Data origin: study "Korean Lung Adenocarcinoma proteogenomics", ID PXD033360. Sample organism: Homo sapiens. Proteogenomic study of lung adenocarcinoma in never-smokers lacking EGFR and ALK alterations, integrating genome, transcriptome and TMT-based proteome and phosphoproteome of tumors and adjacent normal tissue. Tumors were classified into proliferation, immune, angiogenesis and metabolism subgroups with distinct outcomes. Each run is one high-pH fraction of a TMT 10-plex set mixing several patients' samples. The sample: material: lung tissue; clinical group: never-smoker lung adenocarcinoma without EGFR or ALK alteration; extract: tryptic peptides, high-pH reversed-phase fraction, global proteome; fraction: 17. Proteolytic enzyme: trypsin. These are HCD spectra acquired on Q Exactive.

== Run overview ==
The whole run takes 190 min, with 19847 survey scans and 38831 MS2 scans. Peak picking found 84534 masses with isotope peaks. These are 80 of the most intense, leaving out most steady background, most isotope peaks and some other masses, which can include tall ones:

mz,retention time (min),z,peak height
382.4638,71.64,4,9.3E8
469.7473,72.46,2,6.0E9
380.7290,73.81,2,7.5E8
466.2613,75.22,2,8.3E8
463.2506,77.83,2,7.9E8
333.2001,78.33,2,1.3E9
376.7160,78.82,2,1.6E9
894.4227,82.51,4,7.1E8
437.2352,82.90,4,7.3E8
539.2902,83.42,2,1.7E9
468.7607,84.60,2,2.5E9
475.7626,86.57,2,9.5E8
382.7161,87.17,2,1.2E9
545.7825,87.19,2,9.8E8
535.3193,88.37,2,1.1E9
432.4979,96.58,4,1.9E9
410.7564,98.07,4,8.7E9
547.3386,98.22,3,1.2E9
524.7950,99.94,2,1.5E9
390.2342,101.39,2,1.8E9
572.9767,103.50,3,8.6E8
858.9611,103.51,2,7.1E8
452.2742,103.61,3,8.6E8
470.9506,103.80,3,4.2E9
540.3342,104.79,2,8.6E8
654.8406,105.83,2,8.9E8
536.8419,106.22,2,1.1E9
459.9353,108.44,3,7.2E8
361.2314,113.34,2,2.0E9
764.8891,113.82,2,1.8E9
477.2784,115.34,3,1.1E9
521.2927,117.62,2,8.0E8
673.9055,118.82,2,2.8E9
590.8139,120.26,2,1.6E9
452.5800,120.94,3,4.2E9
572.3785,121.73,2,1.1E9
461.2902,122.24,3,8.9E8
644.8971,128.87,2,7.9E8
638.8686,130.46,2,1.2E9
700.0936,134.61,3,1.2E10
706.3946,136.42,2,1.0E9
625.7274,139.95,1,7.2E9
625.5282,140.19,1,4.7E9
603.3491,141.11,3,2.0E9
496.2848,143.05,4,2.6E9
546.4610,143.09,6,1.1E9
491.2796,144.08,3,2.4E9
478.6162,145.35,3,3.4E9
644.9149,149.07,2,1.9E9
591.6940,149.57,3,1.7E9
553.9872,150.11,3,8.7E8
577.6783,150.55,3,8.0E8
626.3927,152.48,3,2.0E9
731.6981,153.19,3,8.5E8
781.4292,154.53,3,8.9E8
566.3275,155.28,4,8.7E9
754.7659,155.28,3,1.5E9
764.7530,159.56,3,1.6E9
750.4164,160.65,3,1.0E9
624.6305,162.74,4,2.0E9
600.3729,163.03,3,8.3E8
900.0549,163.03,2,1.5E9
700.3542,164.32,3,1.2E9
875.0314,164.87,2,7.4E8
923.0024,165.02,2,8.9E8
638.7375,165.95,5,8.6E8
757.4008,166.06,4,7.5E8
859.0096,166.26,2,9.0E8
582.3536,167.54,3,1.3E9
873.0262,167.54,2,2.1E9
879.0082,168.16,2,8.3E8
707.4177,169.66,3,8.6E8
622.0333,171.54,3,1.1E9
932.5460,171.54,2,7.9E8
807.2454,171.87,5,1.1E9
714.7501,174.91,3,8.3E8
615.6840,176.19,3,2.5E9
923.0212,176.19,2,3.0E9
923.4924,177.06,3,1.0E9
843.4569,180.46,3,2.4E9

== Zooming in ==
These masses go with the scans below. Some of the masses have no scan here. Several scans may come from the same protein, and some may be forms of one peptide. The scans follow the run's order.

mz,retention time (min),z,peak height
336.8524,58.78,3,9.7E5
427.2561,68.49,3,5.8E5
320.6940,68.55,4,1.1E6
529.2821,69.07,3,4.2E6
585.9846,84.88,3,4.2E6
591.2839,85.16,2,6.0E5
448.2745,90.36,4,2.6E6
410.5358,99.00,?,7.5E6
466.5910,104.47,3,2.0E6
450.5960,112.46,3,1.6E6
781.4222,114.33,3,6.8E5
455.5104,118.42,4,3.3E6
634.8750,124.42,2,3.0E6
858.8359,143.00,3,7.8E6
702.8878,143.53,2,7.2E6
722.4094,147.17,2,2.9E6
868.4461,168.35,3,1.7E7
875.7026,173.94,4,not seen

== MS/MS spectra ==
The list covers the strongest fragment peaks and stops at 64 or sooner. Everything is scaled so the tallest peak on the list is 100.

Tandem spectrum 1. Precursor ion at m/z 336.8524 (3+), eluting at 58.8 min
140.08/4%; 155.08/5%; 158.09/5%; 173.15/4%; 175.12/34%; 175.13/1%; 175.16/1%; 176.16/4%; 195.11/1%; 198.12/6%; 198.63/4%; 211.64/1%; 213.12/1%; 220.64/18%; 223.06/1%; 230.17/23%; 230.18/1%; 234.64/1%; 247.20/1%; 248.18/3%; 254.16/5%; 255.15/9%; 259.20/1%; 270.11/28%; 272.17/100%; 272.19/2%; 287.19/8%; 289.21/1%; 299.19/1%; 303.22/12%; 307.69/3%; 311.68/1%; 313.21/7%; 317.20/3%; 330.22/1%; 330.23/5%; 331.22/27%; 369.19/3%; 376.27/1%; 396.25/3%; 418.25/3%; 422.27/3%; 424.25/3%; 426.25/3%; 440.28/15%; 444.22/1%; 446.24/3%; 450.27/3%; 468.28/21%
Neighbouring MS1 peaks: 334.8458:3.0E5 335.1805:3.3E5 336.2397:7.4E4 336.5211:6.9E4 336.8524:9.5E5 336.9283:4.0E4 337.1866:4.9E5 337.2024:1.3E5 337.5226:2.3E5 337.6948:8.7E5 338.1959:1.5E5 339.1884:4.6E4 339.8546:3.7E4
Rank 1: [TMT6plex]-THPGDPR
Confidence in the match: secure, 99%
Competing matches: -
Source protein: DNA polymerase delta subunit 4 (POLD4, Q9HCU8)
Ion assignments: {"internal PG": 155.08, "y1-17": 158.09, "y1": 175.12, "cleaved tag": 230.17, "b2^2": 234.64, "y2-18": 254.16, "y2-17": 255.15, "internal PGD": 270.11, "y2": 272.17, "a1": 303.22, "b4^2": 311.68, "b1": 331.22, "b5^2": 369.19, "a2": 440.28, "y4": 444.22, "b2-18": 450.27, "b2": 468.28}

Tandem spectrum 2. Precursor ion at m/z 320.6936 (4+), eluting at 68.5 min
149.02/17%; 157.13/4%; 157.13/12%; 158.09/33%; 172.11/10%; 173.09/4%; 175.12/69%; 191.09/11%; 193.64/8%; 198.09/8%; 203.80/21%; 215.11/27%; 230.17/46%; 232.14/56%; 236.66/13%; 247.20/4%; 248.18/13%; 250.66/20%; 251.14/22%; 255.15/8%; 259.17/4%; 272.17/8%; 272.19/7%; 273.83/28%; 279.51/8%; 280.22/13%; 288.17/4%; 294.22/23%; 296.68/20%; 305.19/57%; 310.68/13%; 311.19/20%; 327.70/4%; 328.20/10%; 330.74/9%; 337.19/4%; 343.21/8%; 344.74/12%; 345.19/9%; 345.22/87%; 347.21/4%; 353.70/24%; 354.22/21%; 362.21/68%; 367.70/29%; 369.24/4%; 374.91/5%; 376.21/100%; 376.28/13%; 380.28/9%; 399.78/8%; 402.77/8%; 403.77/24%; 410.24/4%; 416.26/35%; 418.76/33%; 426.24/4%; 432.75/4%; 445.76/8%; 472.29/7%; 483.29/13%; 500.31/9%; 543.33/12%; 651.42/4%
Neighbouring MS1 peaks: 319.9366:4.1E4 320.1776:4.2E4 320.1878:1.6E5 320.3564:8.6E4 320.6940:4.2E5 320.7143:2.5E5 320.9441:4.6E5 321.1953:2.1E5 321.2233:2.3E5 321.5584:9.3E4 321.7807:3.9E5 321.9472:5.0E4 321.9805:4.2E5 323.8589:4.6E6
Rank 1: [TMT6plex]-RNHNLALGR
Confidence in the match: secure, 99%
Competing matches: -
Source protein: DNA repair protein RAD50 (RAD50, Q92878)
Ion assignments: {"y1-17": 158.09, "y1": 175.12, "b1^2": 193.64, "y2-17": 215.11, "cleaved tag": 230.17, "y2": 232.14, "b2^2": 250.66, "b4^3": 251.14, "b3-17^2": 310.68, "y3-17": 328.20, "y3": 345.22, "b4-17^2": 367.70, "b4^2": 376.21, "y4": 416.26, "b5^2": 432.75, "b2-17": 483.29, "b2": 500.31}

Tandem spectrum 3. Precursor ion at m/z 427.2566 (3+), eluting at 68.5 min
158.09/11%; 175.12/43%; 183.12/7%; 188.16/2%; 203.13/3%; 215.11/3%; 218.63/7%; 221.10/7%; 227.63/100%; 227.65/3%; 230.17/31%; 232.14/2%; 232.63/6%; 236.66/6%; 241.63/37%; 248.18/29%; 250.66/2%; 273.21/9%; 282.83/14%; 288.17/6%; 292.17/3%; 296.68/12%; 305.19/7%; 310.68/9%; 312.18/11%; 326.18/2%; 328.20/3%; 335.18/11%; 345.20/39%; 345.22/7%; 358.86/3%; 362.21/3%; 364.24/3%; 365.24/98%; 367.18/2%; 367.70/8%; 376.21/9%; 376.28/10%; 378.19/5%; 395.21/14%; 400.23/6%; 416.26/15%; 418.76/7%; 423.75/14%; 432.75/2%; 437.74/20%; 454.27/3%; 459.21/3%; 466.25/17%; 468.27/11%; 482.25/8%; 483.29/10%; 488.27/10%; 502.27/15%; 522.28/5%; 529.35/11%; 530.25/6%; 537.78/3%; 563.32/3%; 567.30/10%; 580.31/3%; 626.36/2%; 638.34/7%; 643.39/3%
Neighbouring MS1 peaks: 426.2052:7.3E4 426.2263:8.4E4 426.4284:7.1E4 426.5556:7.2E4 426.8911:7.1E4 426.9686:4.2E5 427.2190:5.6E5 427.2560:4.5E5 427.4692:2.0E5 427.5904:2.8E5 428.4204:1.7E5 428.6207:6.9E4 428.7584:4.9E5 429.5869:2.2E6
Same neutral mass as scan 2, at another charge and at about the same time. The peaks in common include that scan's b2^2, b4^2, b5^2, y1, y2, y3 and y4.
Rank 1: [TMT6plex]-RNHNLALGR
Confidence in the match: secure, 99%
Competing matches: -
Source protein: DNA repair protein RAD50 (RAD50, Q92878)
Ion assignments: {"y1-17": 158.09, "y1": 175.12, "y2-17": 215.11, "cleaved tag": 230.17, "y2": 232.14, "b2^2": 250.66, "b3-17^2": 310.68, "y3-17": 328.20, "y3": 345.22, "b4-17^2": 367.70, "b4^2": 376.21, "y4": 416.26, "b5-18^2": 423.75, "b5^2": 432.75, "b6^2": 468.27, "b2-17": 483.29, "y5": 529.35, "y6-17": 626.36, "y6": 643.39}

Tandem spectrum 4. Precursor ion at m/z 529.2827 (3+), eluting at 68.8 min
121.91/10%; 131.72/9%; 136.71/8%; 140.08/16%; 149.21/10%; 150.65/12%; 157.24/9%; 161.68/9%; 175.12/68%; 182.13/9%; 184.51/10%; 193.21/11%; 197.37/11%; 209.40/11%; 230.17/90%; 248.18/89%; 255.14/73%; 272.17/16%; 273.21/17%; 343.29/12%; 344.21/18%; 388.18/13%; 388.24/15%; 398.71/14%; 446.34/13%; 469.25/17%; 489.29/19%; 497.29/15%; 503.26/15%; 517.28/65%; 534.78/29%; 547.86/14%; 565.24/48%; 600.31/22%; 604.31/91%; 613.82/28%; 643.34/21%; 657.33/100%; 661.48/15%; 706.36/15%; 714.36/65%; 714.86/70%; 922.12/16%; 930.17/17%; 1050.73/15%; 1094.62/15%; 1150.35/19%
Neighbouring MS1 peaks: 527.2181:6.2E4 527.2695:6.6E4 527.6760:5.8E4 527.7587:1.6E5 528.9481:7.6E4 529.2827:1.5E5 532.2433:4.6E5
Rank 1: [TMT6plex]-ASESPARGPSGSPR selected as M+1
Confidence in the match: secure, 99%
Competing matches: -
Source protein: Cytoplasmic dynein 1 light intermediate chain 2 (DYNC1LI2, O43237)
Ion assignments: {"y1": 175.12, "cleaved tag": 230.17, "y2-17": 255.14, "y2": 272.17, "a1": 273.21, "b2": 388.24, "y8-17^2": 398.71, "a3": 489.29, "y5": 503.26, "b3": 517.28, "y11^2": 534.78, "y6": 600.31, "b4": 604.31, "b11^2": 613.82, "y7": 657.33}

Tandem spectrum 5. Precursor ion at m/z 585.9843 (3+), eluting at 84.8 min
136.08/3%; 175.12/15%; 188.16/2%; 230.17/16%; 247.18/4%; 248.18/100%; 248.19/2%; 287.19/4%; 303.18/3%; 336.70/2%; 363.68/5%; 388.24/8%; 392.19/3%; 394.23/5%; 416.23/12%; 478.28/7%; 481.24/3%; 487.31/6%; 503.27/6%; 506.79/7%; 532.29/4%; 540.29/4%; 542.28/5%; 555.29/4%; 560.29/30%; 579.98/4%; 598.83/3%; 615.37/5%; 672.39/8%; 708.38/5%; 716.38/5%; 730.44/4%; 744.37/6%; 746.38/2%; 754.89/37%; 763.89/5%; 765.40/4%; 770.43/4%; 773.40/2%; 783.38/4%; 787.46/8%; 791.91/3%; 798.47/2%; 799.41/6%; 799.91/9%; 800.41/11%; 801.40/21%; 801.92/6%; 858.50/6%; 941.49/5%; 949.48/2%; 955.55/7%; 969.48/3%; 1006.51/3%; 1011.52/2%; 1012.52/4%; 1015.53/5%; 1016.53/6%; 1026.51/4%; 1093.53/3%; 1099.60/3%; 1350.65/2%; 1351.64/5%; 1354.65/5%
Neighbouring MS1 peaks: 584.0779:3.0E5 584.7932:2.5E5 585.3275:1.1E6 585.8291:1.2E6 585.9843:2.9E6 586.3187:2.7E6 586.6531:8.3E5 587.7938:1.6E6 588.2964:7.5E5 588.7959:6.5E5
Rank 1: [TMT6plex]-GESGPSGAAGP[Oxidation]P[Oxidation]GPK[TMT6plex]
Confidence in the match: outside chance, 15%
Competing matches: [TMT6plex]-GESGPSGAAGPP[Oxidation]GP[Oxidation]K[TMT6plex] [outside chance, 15%]; other [favoured, 70%]
Source protein: Collagen alpha-1(V) chain (COL5A1, P20908), if the peptide is right
Ion assignments (best match): {"cleaved tag": 230.17, "b1": 287.19, "a2": 388.24, "b2": 416.23, "y8^2": 478.28, "b3": 503.27, "y9^2": 506.79, "a4": 532.29, "b4-18": 542.28, "b4": 560.29, "parent-18^3": 579.98, "y11^2": 598.83, "a6": 716.38, "b6": 744.37, "a7": 773.40, "b7-18": 783.38, "b7": 801.40, "y8": 955.55, "y10": 1099.60}

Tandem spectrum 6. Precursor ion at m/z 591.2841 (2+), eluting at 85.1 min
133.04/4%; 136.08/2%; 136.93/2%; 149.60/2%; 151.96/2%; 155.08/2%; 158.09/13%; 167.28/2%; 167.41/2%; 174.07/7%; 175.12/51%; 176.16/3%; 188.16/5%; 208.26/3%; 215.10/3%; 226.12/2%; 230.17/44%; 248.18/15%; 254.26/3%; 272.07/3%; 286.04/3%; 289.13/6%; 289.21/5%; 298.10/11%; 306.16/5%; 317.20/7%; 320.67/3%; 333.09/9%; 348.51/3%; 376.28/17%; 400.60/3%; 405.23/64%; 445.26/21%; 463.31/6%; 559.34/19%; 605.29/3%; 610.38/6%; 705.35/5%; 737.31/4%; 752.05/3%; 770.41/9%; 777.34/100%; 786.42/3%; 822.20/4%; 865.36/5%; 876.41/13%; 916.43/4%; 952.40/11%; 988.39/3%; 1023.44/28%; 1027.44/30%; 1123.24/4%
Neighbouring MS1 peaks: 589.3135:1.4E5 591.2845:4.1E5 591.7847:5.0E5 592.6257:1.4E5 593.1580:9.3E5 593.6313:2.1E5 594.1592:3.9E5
Rank 1: [TMT6plex]-SQC[Carbamidomethyl]GDVMR
Confidence in the match: secure, 99%
Competing matches: -
Source protein: Myosin light polypeptide 6 (MYL6, P60660) (or a close relative)
Ion assignments: {"Imm-C(cam)": 133.04, "y1-17": 158.09, "y1": 175.12, "internal DV": 215.10, "cleaved tag": 230.17, "y2-17": 289.13, "a1": 289.21, "y2": 306.16, "b1": 317.20, "internal C[Carbamidomethyl]GD": 333.09, "y3": 405.23, "b2": 445.26, "b3": 605.29, "y6": 737.31, "b5": 777.34, "y7": 865.36, "b6": 876.41}

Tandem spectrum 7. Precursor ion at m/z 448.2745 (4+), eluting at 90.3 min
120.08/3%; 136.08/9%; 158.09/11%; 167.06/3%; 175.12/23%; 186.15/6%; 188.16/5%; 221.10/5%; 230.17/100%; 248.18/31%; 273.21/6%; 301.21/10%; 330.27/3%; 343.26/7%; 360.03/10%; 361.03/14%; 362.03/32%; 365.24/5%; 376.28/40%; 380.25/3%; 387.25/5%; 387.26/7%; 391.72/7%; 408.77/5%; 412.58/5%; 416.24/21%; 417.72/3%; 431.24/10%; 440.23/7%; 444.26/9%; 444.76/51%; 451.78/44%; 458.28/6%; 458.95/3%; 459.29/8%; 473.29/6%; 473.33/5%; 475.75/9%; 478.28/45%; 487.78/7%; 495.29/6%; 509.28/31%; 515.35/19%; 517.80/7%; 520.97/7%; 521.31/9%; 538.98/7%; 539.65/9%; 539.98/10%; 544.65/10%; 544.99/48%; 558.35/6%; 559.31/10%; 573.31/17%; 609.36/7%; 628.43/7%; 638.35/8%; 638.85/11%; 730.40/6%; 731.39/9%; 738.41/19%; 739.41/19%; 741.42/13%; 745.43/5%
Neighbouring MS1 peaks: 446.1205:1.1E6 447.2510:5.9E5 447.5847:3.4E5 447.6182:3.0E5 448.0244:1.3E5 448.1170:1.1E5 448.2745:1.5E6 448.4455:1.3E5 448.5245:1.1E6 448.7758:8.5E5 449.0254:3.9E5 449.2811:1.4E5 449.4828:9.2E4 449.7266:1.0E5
Rank 1: [TMT6plex]-ADK[TMT6plex]DEQIRK[TMT6plex]
Confidence in the match: secure, 99%
Competing matches: -
Source protein: DNA repair protein RAD50 (RAD50, Q92878)
Ion assignments: {"cleaved tag": 230.17, "a1": 273.21, "b1": 301.21, "y1": 376.28, "b3^2": 387.25, "y4^2": 387.26, "b2": 416.24, "b4^2": 444.76, "y5^2": 451.78, "y7^3": 458.95, "b5^2": 509.28, "y2-17": 515.35, "b6^2": 573.31, "y3-17": 628.43}

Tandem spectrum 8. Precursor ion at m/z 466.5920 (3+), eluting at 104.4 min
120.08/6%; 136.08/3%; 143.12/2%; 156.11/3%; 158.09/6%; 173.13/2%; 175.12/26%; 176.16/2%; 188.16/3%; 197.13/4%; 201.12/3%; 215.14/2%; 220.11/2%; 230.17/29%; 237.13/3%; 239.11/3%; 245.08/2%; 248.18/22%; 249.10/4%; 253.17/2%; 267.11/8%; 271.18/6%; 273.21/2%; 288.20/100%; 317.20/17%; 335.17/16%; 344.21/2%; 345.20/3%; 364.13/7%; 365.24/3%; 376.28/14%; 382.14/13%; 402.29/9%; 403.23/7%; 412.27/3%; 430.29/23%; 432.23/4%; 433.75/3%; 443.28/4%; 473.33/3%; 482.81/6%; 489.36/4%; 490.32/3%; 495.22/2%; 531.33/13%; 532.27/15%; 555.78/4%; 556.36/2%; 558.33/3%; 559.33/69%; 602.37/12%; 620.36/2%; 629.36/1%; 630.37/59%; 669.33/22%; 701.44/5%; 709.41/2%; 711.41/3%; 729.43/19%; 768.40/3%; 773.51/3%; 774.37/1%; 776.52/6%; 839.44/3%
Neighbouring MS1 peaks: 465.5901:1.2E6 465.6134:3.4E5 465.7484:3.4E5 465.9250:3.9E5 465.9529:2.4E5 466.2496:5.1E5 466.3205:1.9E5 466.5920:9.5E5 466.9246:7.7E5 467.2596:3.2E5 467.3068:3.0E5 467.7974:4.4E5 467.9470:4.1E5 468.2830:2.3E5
Rank 1: [TMT6plex]-SIEAVHEDIR
Confidence in the match: secure, 99%
Competing matches: -
Source protein: Thymidylate kinase (DTYMK, P23919)
Ion assignments: {"y1-17": 158.09, "y1": 175.12, "cleaved tag": 230.17, "internal VH": 237.13, "internal HE-28": 239.11, "internal ED": 245.08, "internal HE-18": 249.10, "internal HE": 267.11, "y2-17": 271.18, "y2": 288.20, "b1": 317.20, "y5^2": 335.17, "internal HED-18": 364.13, "internal HED": 382.14, "a2": 402.29, "y3": 403.23, "b2-18": 412.27, "b2": 430.29, "b6^2": 433.75, "internal HEDI": 495.22, "a3": 531.33, "y4": 532.27, "b8^2": 555.78, "b3": 559.33, "a4": 602.37, "b4": 630.37, "y5": 669.33, "a5": 701.44, "b5": 729.43, "y6": 768.40, "y7": 839.44}

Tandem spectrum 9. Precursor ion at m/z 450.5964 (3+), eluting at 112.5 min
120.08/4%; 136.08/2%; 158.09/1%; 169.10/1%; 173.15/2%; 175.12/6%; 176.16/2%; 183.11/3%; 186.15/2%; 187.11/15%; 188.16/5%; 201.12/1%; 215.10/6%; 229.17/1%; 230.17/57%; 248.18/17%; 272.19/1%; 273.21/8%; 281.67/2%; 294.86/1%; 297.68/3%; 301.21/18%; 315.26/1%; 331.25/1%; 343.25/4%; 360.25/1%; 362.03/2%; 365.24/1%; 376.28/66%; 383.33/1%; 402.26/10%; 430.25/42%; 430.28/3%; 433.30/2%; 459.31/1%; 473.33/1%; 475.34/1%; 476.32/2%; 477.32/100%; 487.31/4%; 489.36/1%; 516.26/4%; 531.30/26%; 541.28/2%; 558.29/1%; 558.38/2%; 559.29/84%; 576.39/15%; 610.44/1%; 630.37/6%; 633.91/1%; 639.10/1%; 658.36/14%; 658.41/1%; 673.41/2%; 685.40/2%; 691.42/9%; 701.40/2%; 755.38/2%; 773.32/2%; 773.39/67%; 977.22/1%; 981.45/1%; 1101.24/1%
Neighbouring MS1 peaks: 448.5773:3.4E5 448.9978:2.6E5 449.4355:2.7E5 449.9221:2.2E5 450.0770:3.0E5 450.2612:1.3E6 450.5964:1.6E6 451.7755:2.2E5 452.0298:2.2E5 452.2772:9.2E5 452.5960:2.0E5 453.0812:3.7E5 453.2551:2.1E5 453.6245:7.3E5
Rank 1: [TMT6plex]-AEEVDVTK[TMT6plex] selected as M+1
Confidence in the match: secure, 99%
Competing matches: -
Source protein: Microtubule-associated protein 1B (MAP1B, P46821)
Ion assignments: {"internal VT-18": 183.11, "internal VD-28": 187.11, "internal VT": 201.12, "internal VD": 215.10, "cleaved tag": 230.17, "a1": 273.21, "b1": 301.21, "y1": 376.28, "a2": 402.26, "b2": 430.25, "y2-18": 459.31, "y2": 477.32, "a3": 531.30, "b3-18": 541.28, "y3-18": 558.38, "b3": 559.29, "y3": 576.39, "a4": 630.37, "b4": 658.36, "y4-18": 673.41, "y4": 691.42, "b5-18": 755.38, "b5": 773.39}

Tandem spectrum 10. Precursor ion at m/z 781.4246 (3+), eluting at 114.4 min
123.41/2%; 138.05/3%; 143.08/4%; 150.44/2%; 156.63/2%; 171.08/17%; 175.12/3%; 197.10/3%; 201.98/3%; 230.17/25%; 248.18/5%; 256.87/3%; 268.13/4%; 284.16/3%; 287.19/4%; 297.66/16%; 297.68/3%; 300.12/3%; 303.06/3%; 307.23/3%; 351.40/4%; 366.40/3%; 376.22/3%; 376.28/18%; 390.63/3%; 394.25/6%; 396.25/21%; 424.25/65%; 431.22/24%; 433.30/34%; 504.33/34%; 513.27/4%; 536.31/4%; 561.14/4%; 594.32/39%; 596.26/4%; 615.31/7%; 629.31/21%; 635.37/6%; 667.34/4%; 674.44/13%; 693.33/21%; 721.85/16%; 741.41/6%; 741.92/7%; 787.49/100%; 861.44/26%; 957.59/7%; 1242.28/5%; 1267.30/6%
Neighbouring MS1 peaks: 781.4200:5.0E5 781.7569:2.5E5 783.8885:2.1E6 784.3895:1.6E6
Rank 1: [TMT6plex]-GHP[Oxidation]GPP[Oxidation]GPP[Oxidation]GEQGLP[Oxidation]GLAGK[TMT6plex]
Confidence in the match: favoured, 65%
Competing matches: other [outside chance, 35%]
Source protein: Collagen alpha-1(V) chain (COL5A1, P20908), if the peptide is right
Ion assignments: {"internal P[Oxidation]G-28": 143.08, "internal P[Oxidation]G": 171.08, "cleaved tag": 230.17, "internal P[Oxidation]GP": 268.13, "internal GLP[Oxidation]": 284.16, "b1": 287.19, "b4^2": 297.66, "internal P[Oxidation]GE": 300.12, "y1": 376.28, "y6^2": 394.25, "a2": 396.25, "b2": 424.25, "b7^2": 431.22, "y2": 433.30, "y3": 504.33, "b4": 594.32, "b11^2": 629.31, "y5": 674.44, "b12^2": 693.33, "b13^2": 721.85, "y13^2": 741.41, "y13^2+i": 741.92, "y6": 787.49, "b7": 861.44, "y8": 957.59}

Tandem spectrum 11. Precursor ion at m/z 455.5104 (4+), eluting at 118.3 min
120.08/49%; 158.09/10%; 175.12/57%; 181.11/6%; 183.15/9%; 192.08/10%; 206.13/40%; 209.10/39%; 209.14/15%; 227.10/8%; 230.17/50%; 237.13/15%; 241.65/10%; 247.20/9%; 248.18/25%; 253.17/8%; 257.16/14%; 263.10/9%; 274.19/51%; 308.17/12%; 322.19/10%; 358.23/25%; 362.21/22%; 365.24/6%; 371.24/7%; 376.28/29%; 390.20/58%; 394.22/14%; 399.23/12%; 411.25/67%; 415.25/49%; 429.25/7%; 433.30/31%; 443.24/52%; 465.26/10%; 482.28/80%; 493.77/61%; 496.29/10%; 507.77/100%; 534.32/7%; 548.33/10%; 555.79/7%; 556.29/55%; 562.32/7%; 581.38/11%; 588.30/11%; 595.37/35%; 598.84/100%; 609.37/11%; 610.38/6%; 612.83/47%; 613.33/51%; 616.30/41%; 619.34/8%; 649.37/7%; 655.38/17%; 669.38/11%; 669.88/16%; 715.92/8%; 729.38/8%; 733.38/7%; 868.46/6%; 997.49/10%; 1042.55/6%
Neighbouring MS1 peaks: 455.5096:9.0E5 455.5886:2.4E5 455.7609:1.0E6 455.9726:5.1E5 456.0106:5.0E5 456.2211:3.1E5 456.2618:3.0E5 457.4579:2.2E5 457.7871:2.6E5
Rank 1: [TMT6plex]-C[Carbamidomethyl]PELREPLLAHVR
Confidence in the match: secure, 99%
Competing matches: -
Source protein: Symplekin (SYMPK, Q92797)
Ion assignments: {"y1-17": 158.09, "y1": 175.12, "internal AH-28": 181.11, "y3^2": 206.13, "internal AH": 209.10, "internal HV-28": 209.14, "internal PE": 227.10, "cleaved tag": 230.17, "internal HV": 237.13, "y4^2": 241.65, "y2-17": 257.16, "y2": 274.19, "internal AHV": 308.17, "internal LAH": 322.19, "a1": 362.21, "b1": 390.20, "y3-17": 394.22, "internal ELR": 399.23, "y3": 411.25, "b5^2": 443.24, "y4-17": 465.26, "y4": 482.28, "internal PELR": 496.29, "b6^2": 507.77, "b7^2": 556.29, "a3": 588.30, "y5": 595.37, "b8^2": 612.83, "b8^2+i": 613.33, "b3": 616.30, "b9^2": 669.38, "b9^2+i": 669.88, "b4": 729.38, "b5-17": 868.46, "b6-17": 997.49}

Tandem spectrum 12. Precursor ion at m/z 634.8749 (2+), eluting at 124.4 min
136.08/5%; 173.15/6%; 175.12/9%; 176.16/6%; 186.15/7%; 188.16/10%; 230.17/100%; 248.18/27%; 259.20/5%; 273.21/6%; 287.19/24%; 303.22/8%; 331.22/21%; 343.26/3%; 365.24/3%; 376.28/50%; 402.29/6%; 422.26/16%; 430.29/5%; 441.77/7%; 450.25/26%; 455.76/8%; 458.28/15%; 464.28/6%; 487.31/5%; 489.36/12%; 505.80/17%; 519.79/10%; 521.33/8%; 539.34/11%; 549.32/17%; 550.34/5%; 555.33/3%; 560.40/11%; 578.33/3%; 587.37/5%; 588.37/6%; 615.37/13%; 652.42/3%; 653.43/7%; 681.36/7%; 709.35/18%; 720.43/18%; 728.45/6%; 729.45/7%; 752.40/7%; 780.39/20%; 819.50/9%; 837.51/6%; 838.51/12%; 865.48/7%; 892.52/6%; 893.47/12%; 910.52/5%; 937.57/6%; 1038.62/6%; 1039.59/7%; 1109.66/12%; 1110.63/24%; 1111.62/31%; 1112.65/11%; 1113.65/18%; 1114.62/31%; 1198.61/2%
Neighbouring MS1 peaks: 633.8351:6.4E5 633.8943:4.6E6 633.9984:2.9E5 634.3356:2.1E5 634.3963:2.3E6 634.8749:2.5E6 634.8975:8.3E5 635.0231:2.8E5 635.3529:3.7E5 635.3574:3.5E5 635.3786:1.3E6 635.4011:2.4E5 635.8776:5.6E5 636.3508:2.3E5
Rank 1: [TMT6plex]-GYVC[Carbamidomethyl]AIK[TMT6plex]
Confidence in the match: secure, 99%
Competing matches: -
Source protein: Schlafen family member 5 (SLFN5, Q08AF3)
Ion assignments: {"Imm-Y": 136.08, "cleaved tag": 230.17, "a1": 259.20, "b1": 287.19, "y1": 376.28, "a2": 422.26, "b2": 450.25, "y2": 489.36, "a3": 521.33, "b3": 549.32, "y3": 560.40, "a4": 681.36, "b4": 709.35, "y4": 720.43, "a5": 752.40, "b5": 780.39, "y5": 819.50, "a6": 865.48, "b6": 893.47}
Probably co-isolated: [TMT6plex]-TVGQLYK[TMT6plex]/2 at m/z 633.89, with b2 430.29, b3 487.31, y2 539.34, b4 615.37, y3 652.42, b5 728.45, y5 837.51

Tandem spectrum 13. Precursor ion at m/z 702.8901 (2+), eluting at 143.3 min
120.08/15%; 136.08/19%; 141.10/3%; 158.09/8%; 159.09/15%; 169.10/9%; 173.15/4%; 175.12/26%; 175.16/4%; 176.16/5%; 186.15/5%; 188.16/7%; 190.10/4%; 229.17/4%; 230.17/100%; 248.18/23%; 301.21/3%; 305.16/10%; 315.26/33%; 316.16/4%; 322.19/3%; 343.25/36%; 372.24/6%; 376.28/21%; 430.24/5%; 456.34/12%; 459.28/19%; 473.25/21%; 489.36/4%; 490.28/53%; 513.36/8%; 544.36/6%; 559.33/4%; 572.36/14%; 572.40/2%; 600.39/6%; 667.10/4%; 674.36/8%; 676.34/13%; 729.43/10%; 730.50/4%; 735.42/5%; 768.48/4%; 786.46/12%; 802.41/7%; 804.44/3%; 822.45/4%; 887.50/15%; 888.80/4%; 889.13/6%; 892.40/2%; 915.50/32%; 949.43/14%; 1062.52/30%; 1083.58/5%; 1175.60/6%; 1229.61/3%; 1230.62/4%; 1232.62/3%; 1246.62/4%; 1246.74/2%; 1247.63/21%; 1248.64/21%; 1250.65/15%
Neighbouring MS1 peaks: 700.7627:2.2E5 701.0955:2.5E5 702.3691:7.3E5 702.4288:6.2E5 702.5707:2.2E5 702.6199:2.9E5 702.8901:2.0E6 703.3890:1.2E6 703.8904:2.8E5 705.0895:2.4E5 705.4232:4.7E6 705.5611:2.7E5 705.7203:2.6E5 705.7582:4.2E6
Rank 1: [TMT6plex]-ILGSEGEPAFR
Confidence in the match: secure, 99%
Competing matches: -
Source protein: Probable glutathione peroxidase 8 (GPX8, Q8TED1)
Ion assignments: {"Imm-F": 120.08, "internal PA-28": 141.10, "y1-17": 158.09, "internal PA": 169.10, "y1": 175.12, "cleaved tag": 230.17, "y2-17": 305.16, "a1": 315.26, "internal PAF": 316.16, "y2": 322.19, "b1": 343.25, "b2": 456.34, "y4-17": 473.25, "y4": 490.28, "b3": 513.36, "a4": 572.40, "b4": 600.39, "y6": 676.34, "b5": 729.43, "b6": 786.46, "a7": 887.50, "b7": 915.50, "y9": 949.43, "y10": 1062.52, "b9": 1083.58}
Probably co-isolated: [TMT6plex]-LTDDQLIK[TMT6plex]/2 at m/z 702.43, with y1 376.28, y2 489.36, b3 559.33, b4 674.36, y4 730.50, b5 802.41

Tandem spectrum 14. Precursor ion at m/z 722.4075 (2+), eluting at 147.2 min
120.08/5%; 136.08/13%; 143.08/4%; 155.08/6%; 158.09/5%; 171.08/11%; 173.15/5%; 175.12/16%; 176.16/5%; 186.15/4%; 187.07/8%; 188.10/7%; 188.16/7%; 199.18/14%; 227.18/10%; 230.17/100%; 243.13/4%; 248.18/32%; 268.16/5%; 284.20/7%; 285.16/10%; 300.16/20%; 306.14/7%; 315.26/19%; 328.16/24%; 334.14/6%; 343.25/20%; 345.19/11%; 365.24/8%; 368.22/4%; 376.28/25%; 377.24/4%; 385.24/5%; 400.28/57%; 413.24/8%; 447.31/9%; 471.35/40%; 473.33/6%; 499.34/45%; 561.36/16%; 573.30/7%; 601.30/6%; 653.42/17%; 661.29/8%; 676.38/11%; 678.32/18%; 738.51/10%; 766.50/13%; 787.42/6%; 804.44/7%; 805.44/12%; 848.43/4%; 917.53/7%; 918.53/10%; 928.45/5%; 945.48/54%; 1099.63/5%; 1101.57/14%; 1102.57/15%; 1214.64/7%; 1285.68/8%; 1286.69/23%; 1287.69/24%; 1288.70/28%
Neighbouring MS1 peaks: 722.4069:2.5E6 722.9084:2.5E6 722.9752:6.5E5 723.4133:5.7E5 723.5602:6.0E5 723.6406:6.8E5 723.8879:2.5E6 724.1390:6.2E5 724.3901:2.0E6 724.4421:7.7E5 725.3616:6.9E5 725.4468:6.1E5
Rank 1: [TMT6plex]-LGVPGLP[Oxidation]GYP[Oxidation]GR
Confidence in the match: favoured, 70%
Competing matches: other [outside chance, 30%]
Source protein: Collagen alpha-1(V) chain (COL5A1, P20908) (or a close relative), if the peptide is right
Ion assignments: {"Imm-Y": 136.08, "internal P[Oxidation]G-28": 143.08, "internal PG": 155.08, "y1-17": 158.09, "internal P[Oxidation]G": 171.08, "y1": 175.12, "cleaved tag": 230.17, "internal PGL": 268.16, "a1": 315.26, "y3-17": 328.16, "internal P[Oxidation]GY": 334.14, "b1": 343.25, "y3": 345.19, "b2": 400.28, "a3": 471.35, "b3": 499.34, "internal PGLP[Oxidation]GY": 601.30, "b5": 653.42, "y6-17": 661.29, "y6": 678.32, "a6": 738.51, "b6": 766.50, "y8": 848.43, "y9-17": 928.45, "y9": 945.48, "b9": 1099.63, "y11": 1101.57, "y11+i": 1102.57}

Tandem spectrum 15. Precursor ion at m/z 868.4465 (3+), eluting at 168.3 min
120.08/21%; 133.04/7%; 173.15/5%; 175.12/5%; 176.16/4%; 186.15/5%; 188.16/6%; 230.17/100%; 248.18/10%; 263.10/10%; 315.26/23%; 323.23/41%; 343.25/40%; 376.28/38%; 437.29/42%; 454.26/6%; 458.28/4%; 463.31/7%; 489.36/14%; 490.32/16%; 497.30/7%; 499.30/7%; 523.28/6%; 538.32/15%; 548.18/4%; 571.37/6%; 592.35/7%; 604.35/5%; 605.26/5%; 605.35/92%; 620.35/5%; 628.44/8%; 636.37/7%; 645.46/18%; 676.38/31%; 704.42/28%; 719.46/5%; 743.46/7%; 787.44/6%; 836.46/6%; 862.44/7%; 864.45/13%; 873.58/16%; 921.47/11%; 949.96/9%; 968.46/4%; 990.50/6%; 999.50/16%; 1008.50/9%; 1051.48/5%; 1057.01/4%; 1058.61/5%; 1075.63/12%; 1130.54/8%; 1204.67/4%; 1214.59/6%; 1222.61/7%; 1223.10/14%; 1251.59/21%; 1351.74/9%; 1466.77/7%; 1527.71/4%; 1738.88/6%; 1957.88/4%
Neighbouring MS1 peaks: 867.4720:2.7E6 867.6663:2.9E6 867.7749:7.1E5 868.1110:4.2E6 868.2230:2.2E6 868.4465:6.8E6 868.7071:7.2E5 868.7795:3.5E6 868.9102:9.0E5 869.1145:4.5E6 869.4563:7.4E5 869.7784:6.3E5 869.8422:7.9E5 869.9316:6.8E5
Rank 1: [TMT6plex]-LFDVC[Carbamidomethyl]GSQDFESDLDRLK[TMT6plex] selected as M+1
Confidence in the match: secure, 99%
Competing matches: -
Source protein: DNA repair protein RAD50 (RAD50, Q92878)
Ion assignments: {"Imm-F": 120.08, "Imm-C(cam)": 133.04, "cleaved tag": 230.17, "internal FD": 263.10, "a1": 315.26, "y3^2": 323.23, "b1": 343.25, "y1": 376.28, "y5^2": 437.29, "y2": 489.36, "b2": 490.32, "y7^2": 538.32, "b3": 605.35, "y3-17": 628.44, "y3": 645.46, "y9^2": 676.38, "b4": 704.42, "y4-17": 743.46, "a5": 836.46, "parent-17^3": 862.44, "b5": 864.45, "y5": 873.58, "b6": 921.47, "y14^2": 949.96, "b7-18": 990.50, "y15^2": 999.50, "b7": 1008.50, "y16^2": 1057.01, "y7-17": 1058.61, "y7": 1075.63, "y17^2": 1130.54, "y8": 1204.67, "b9": 1251.59, "y9": 1351.74, "y10": 1466.77, "b11": 1527.71, "y13": 1738.88, "b15": 1957.88}

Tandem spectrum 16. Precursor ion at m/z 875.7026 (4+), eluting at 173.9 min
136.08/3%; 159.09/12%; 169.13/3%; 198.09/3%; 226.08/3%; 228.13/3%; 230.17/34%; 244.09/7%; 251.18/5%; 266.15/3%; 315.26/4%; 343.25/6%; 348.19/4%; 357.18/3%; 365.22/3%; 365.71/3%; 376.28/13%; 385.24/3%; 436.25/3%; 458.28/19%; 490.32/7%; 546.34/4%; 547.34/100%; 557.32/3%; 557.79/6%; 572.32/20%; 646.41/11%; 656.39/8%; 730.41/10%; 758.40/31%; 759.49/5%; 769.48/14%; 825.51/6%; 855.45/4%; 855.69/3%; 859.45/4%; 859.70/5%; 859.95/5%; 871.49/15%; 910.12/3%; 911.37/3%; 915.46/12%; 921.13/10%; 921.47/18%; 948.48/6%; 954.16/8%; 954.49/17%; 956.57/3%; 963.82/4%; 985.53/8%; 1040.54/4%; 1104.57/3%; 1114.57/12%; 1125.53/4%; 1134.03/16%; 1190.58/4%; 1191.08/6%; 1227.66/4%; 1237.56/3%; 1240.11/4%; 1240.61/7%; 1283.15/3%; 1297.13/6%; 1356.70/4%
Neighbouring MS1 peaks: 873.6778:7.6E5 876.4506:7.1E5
Rank 1: [TMT6plex]-LDNWLNELETYC[Carbamidomethyl]TRNDIVNM[Oxidation]LVGNK[TMT6plex] selected as M+1
Confidence in the match: secure, 99%
Competing matches: -
Source protein: Ras-related protein Rab-18 (RAB18, Q9NP72)
Ion assignments: {"Imm-Y": 136.08, "Imm-W": 159.09, "internal NE-18": 226.08, "internal LN": 228.13, "cleaved tag": 230.17, "internal NE": 244.09, "a1": 315.26, "b1": 343.25, "internal LNE": 357.18, "y1": 376.28, "b2": 458.28, "y2": 490.32, "y3": 547.34, "b3": 572.32, "y4": 646.41, "a4": 730.41, "b4": 758.40, "y5": 759.49, "parent-64^4": 859.45, "parent-64^4+i": 859.70, "parent-64^4+2i": 859.95, "b5": 871.49, "y7-64": 956.57, "b6": 985.53, "b7": 1114.57, "b16^2": 1134.03, "b17^2": 1190.58, "b17^2+i": 1191.08, "b8": 1227.66, "b18^2": 1240.11, "b18^2+i": 1240.61, "b19^2": 1297.13, "b9": 1356.70}

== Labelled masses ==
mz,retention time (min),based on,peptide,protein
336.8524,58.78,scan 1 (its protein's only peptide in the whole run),[TMT6plex]-THPGDPR,POLD4 (rests on one peptide)
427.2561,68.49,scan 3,[TMT6plex]-RNHNLALGR,RAD50
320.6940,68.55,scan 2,[TMT6plex]-RNHNLALGR,RAD50
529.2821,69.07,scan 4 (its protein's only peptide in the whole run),[TMT6plex]-ASESPARGPSGSPR selected as M+1,DYNC1LI2 (rests on one peptide)
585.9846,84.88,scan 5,[TMT6plex]-GESGPSGAAGP[Oxidation]P[Oxidation]GPK[TMT6plex] (only a guess),"COL5A1, if the peptide is right"
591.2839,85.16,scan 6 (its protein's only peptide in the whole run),[TMT6plex]-SQC[Carbamidomethyl]GDVMR,MYL6 (or a close relative) (rests on one peptide)
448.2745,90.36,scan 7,[TMT6plex]-ADK[TMT6plex]DEQIRK[TMT6plex],RAD50
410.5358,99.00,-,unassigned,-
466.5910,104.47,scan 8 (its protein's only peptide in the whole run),[TMT6plex]-SIEAVHEDIR,DTYMK (rests on one peptide)
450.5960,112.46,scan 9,[TMT6plex]-AEEVDVTK[TMT6plex] selected as M+1,MAP1B
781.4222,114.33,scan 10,[TMT6plex]-GHP[Oxidation]GPP[Oxidation]GPP[Oxidation]GEQGLP[Oxidation]GLAGK[TMT6plex] (uncertain),"COL5A1, if the peptide is right"
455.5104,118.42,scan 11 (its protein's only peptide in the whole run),[TMT6plex]-C[Carbamidomethyl]PELREPLLAHVR,SYMPK (rests on one peptide)
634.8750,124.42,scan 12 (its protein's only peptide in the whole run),[TMT6plex]-GYVC[Carbamidomethyl]AIK[TMT6plex],SLFN5 (rests on one peptide)
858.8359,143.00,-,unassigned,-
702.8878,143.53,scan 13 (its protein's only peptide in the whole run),[TMT6plex]-ILGSEGEPAFR,GPX8 (rests on one peptide)
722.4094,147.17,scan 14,[TMT6plex]-LGVPGLP[Oxidation]GYP[Oxidation]GR (uncertain),"COL5A1 (or a close relative), if the peptide is right"
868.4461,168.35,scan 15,[TMT6plex]-LFDVC[Carbamidomethyl]GSQDFESDLDRLK[TMT6plex] selected as M+1,RAD50
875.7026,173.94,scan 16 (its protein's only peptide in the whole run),[TMT6plex]-LDNWLNELETYC[Carbamidomethyl]TRNDIVNM[Oxidation]LVGNK[TMT6plex] selected as M+1,RAB18 (rests on one peptide)

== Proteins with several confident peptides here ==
- Scans 2, 3, 7 and 15: 3 peptides of DNA repair protein RAD50 (RAD50, Q92878). These scans cover residues 546-554, 629-646 and 1069-1077 of its 1312 residues.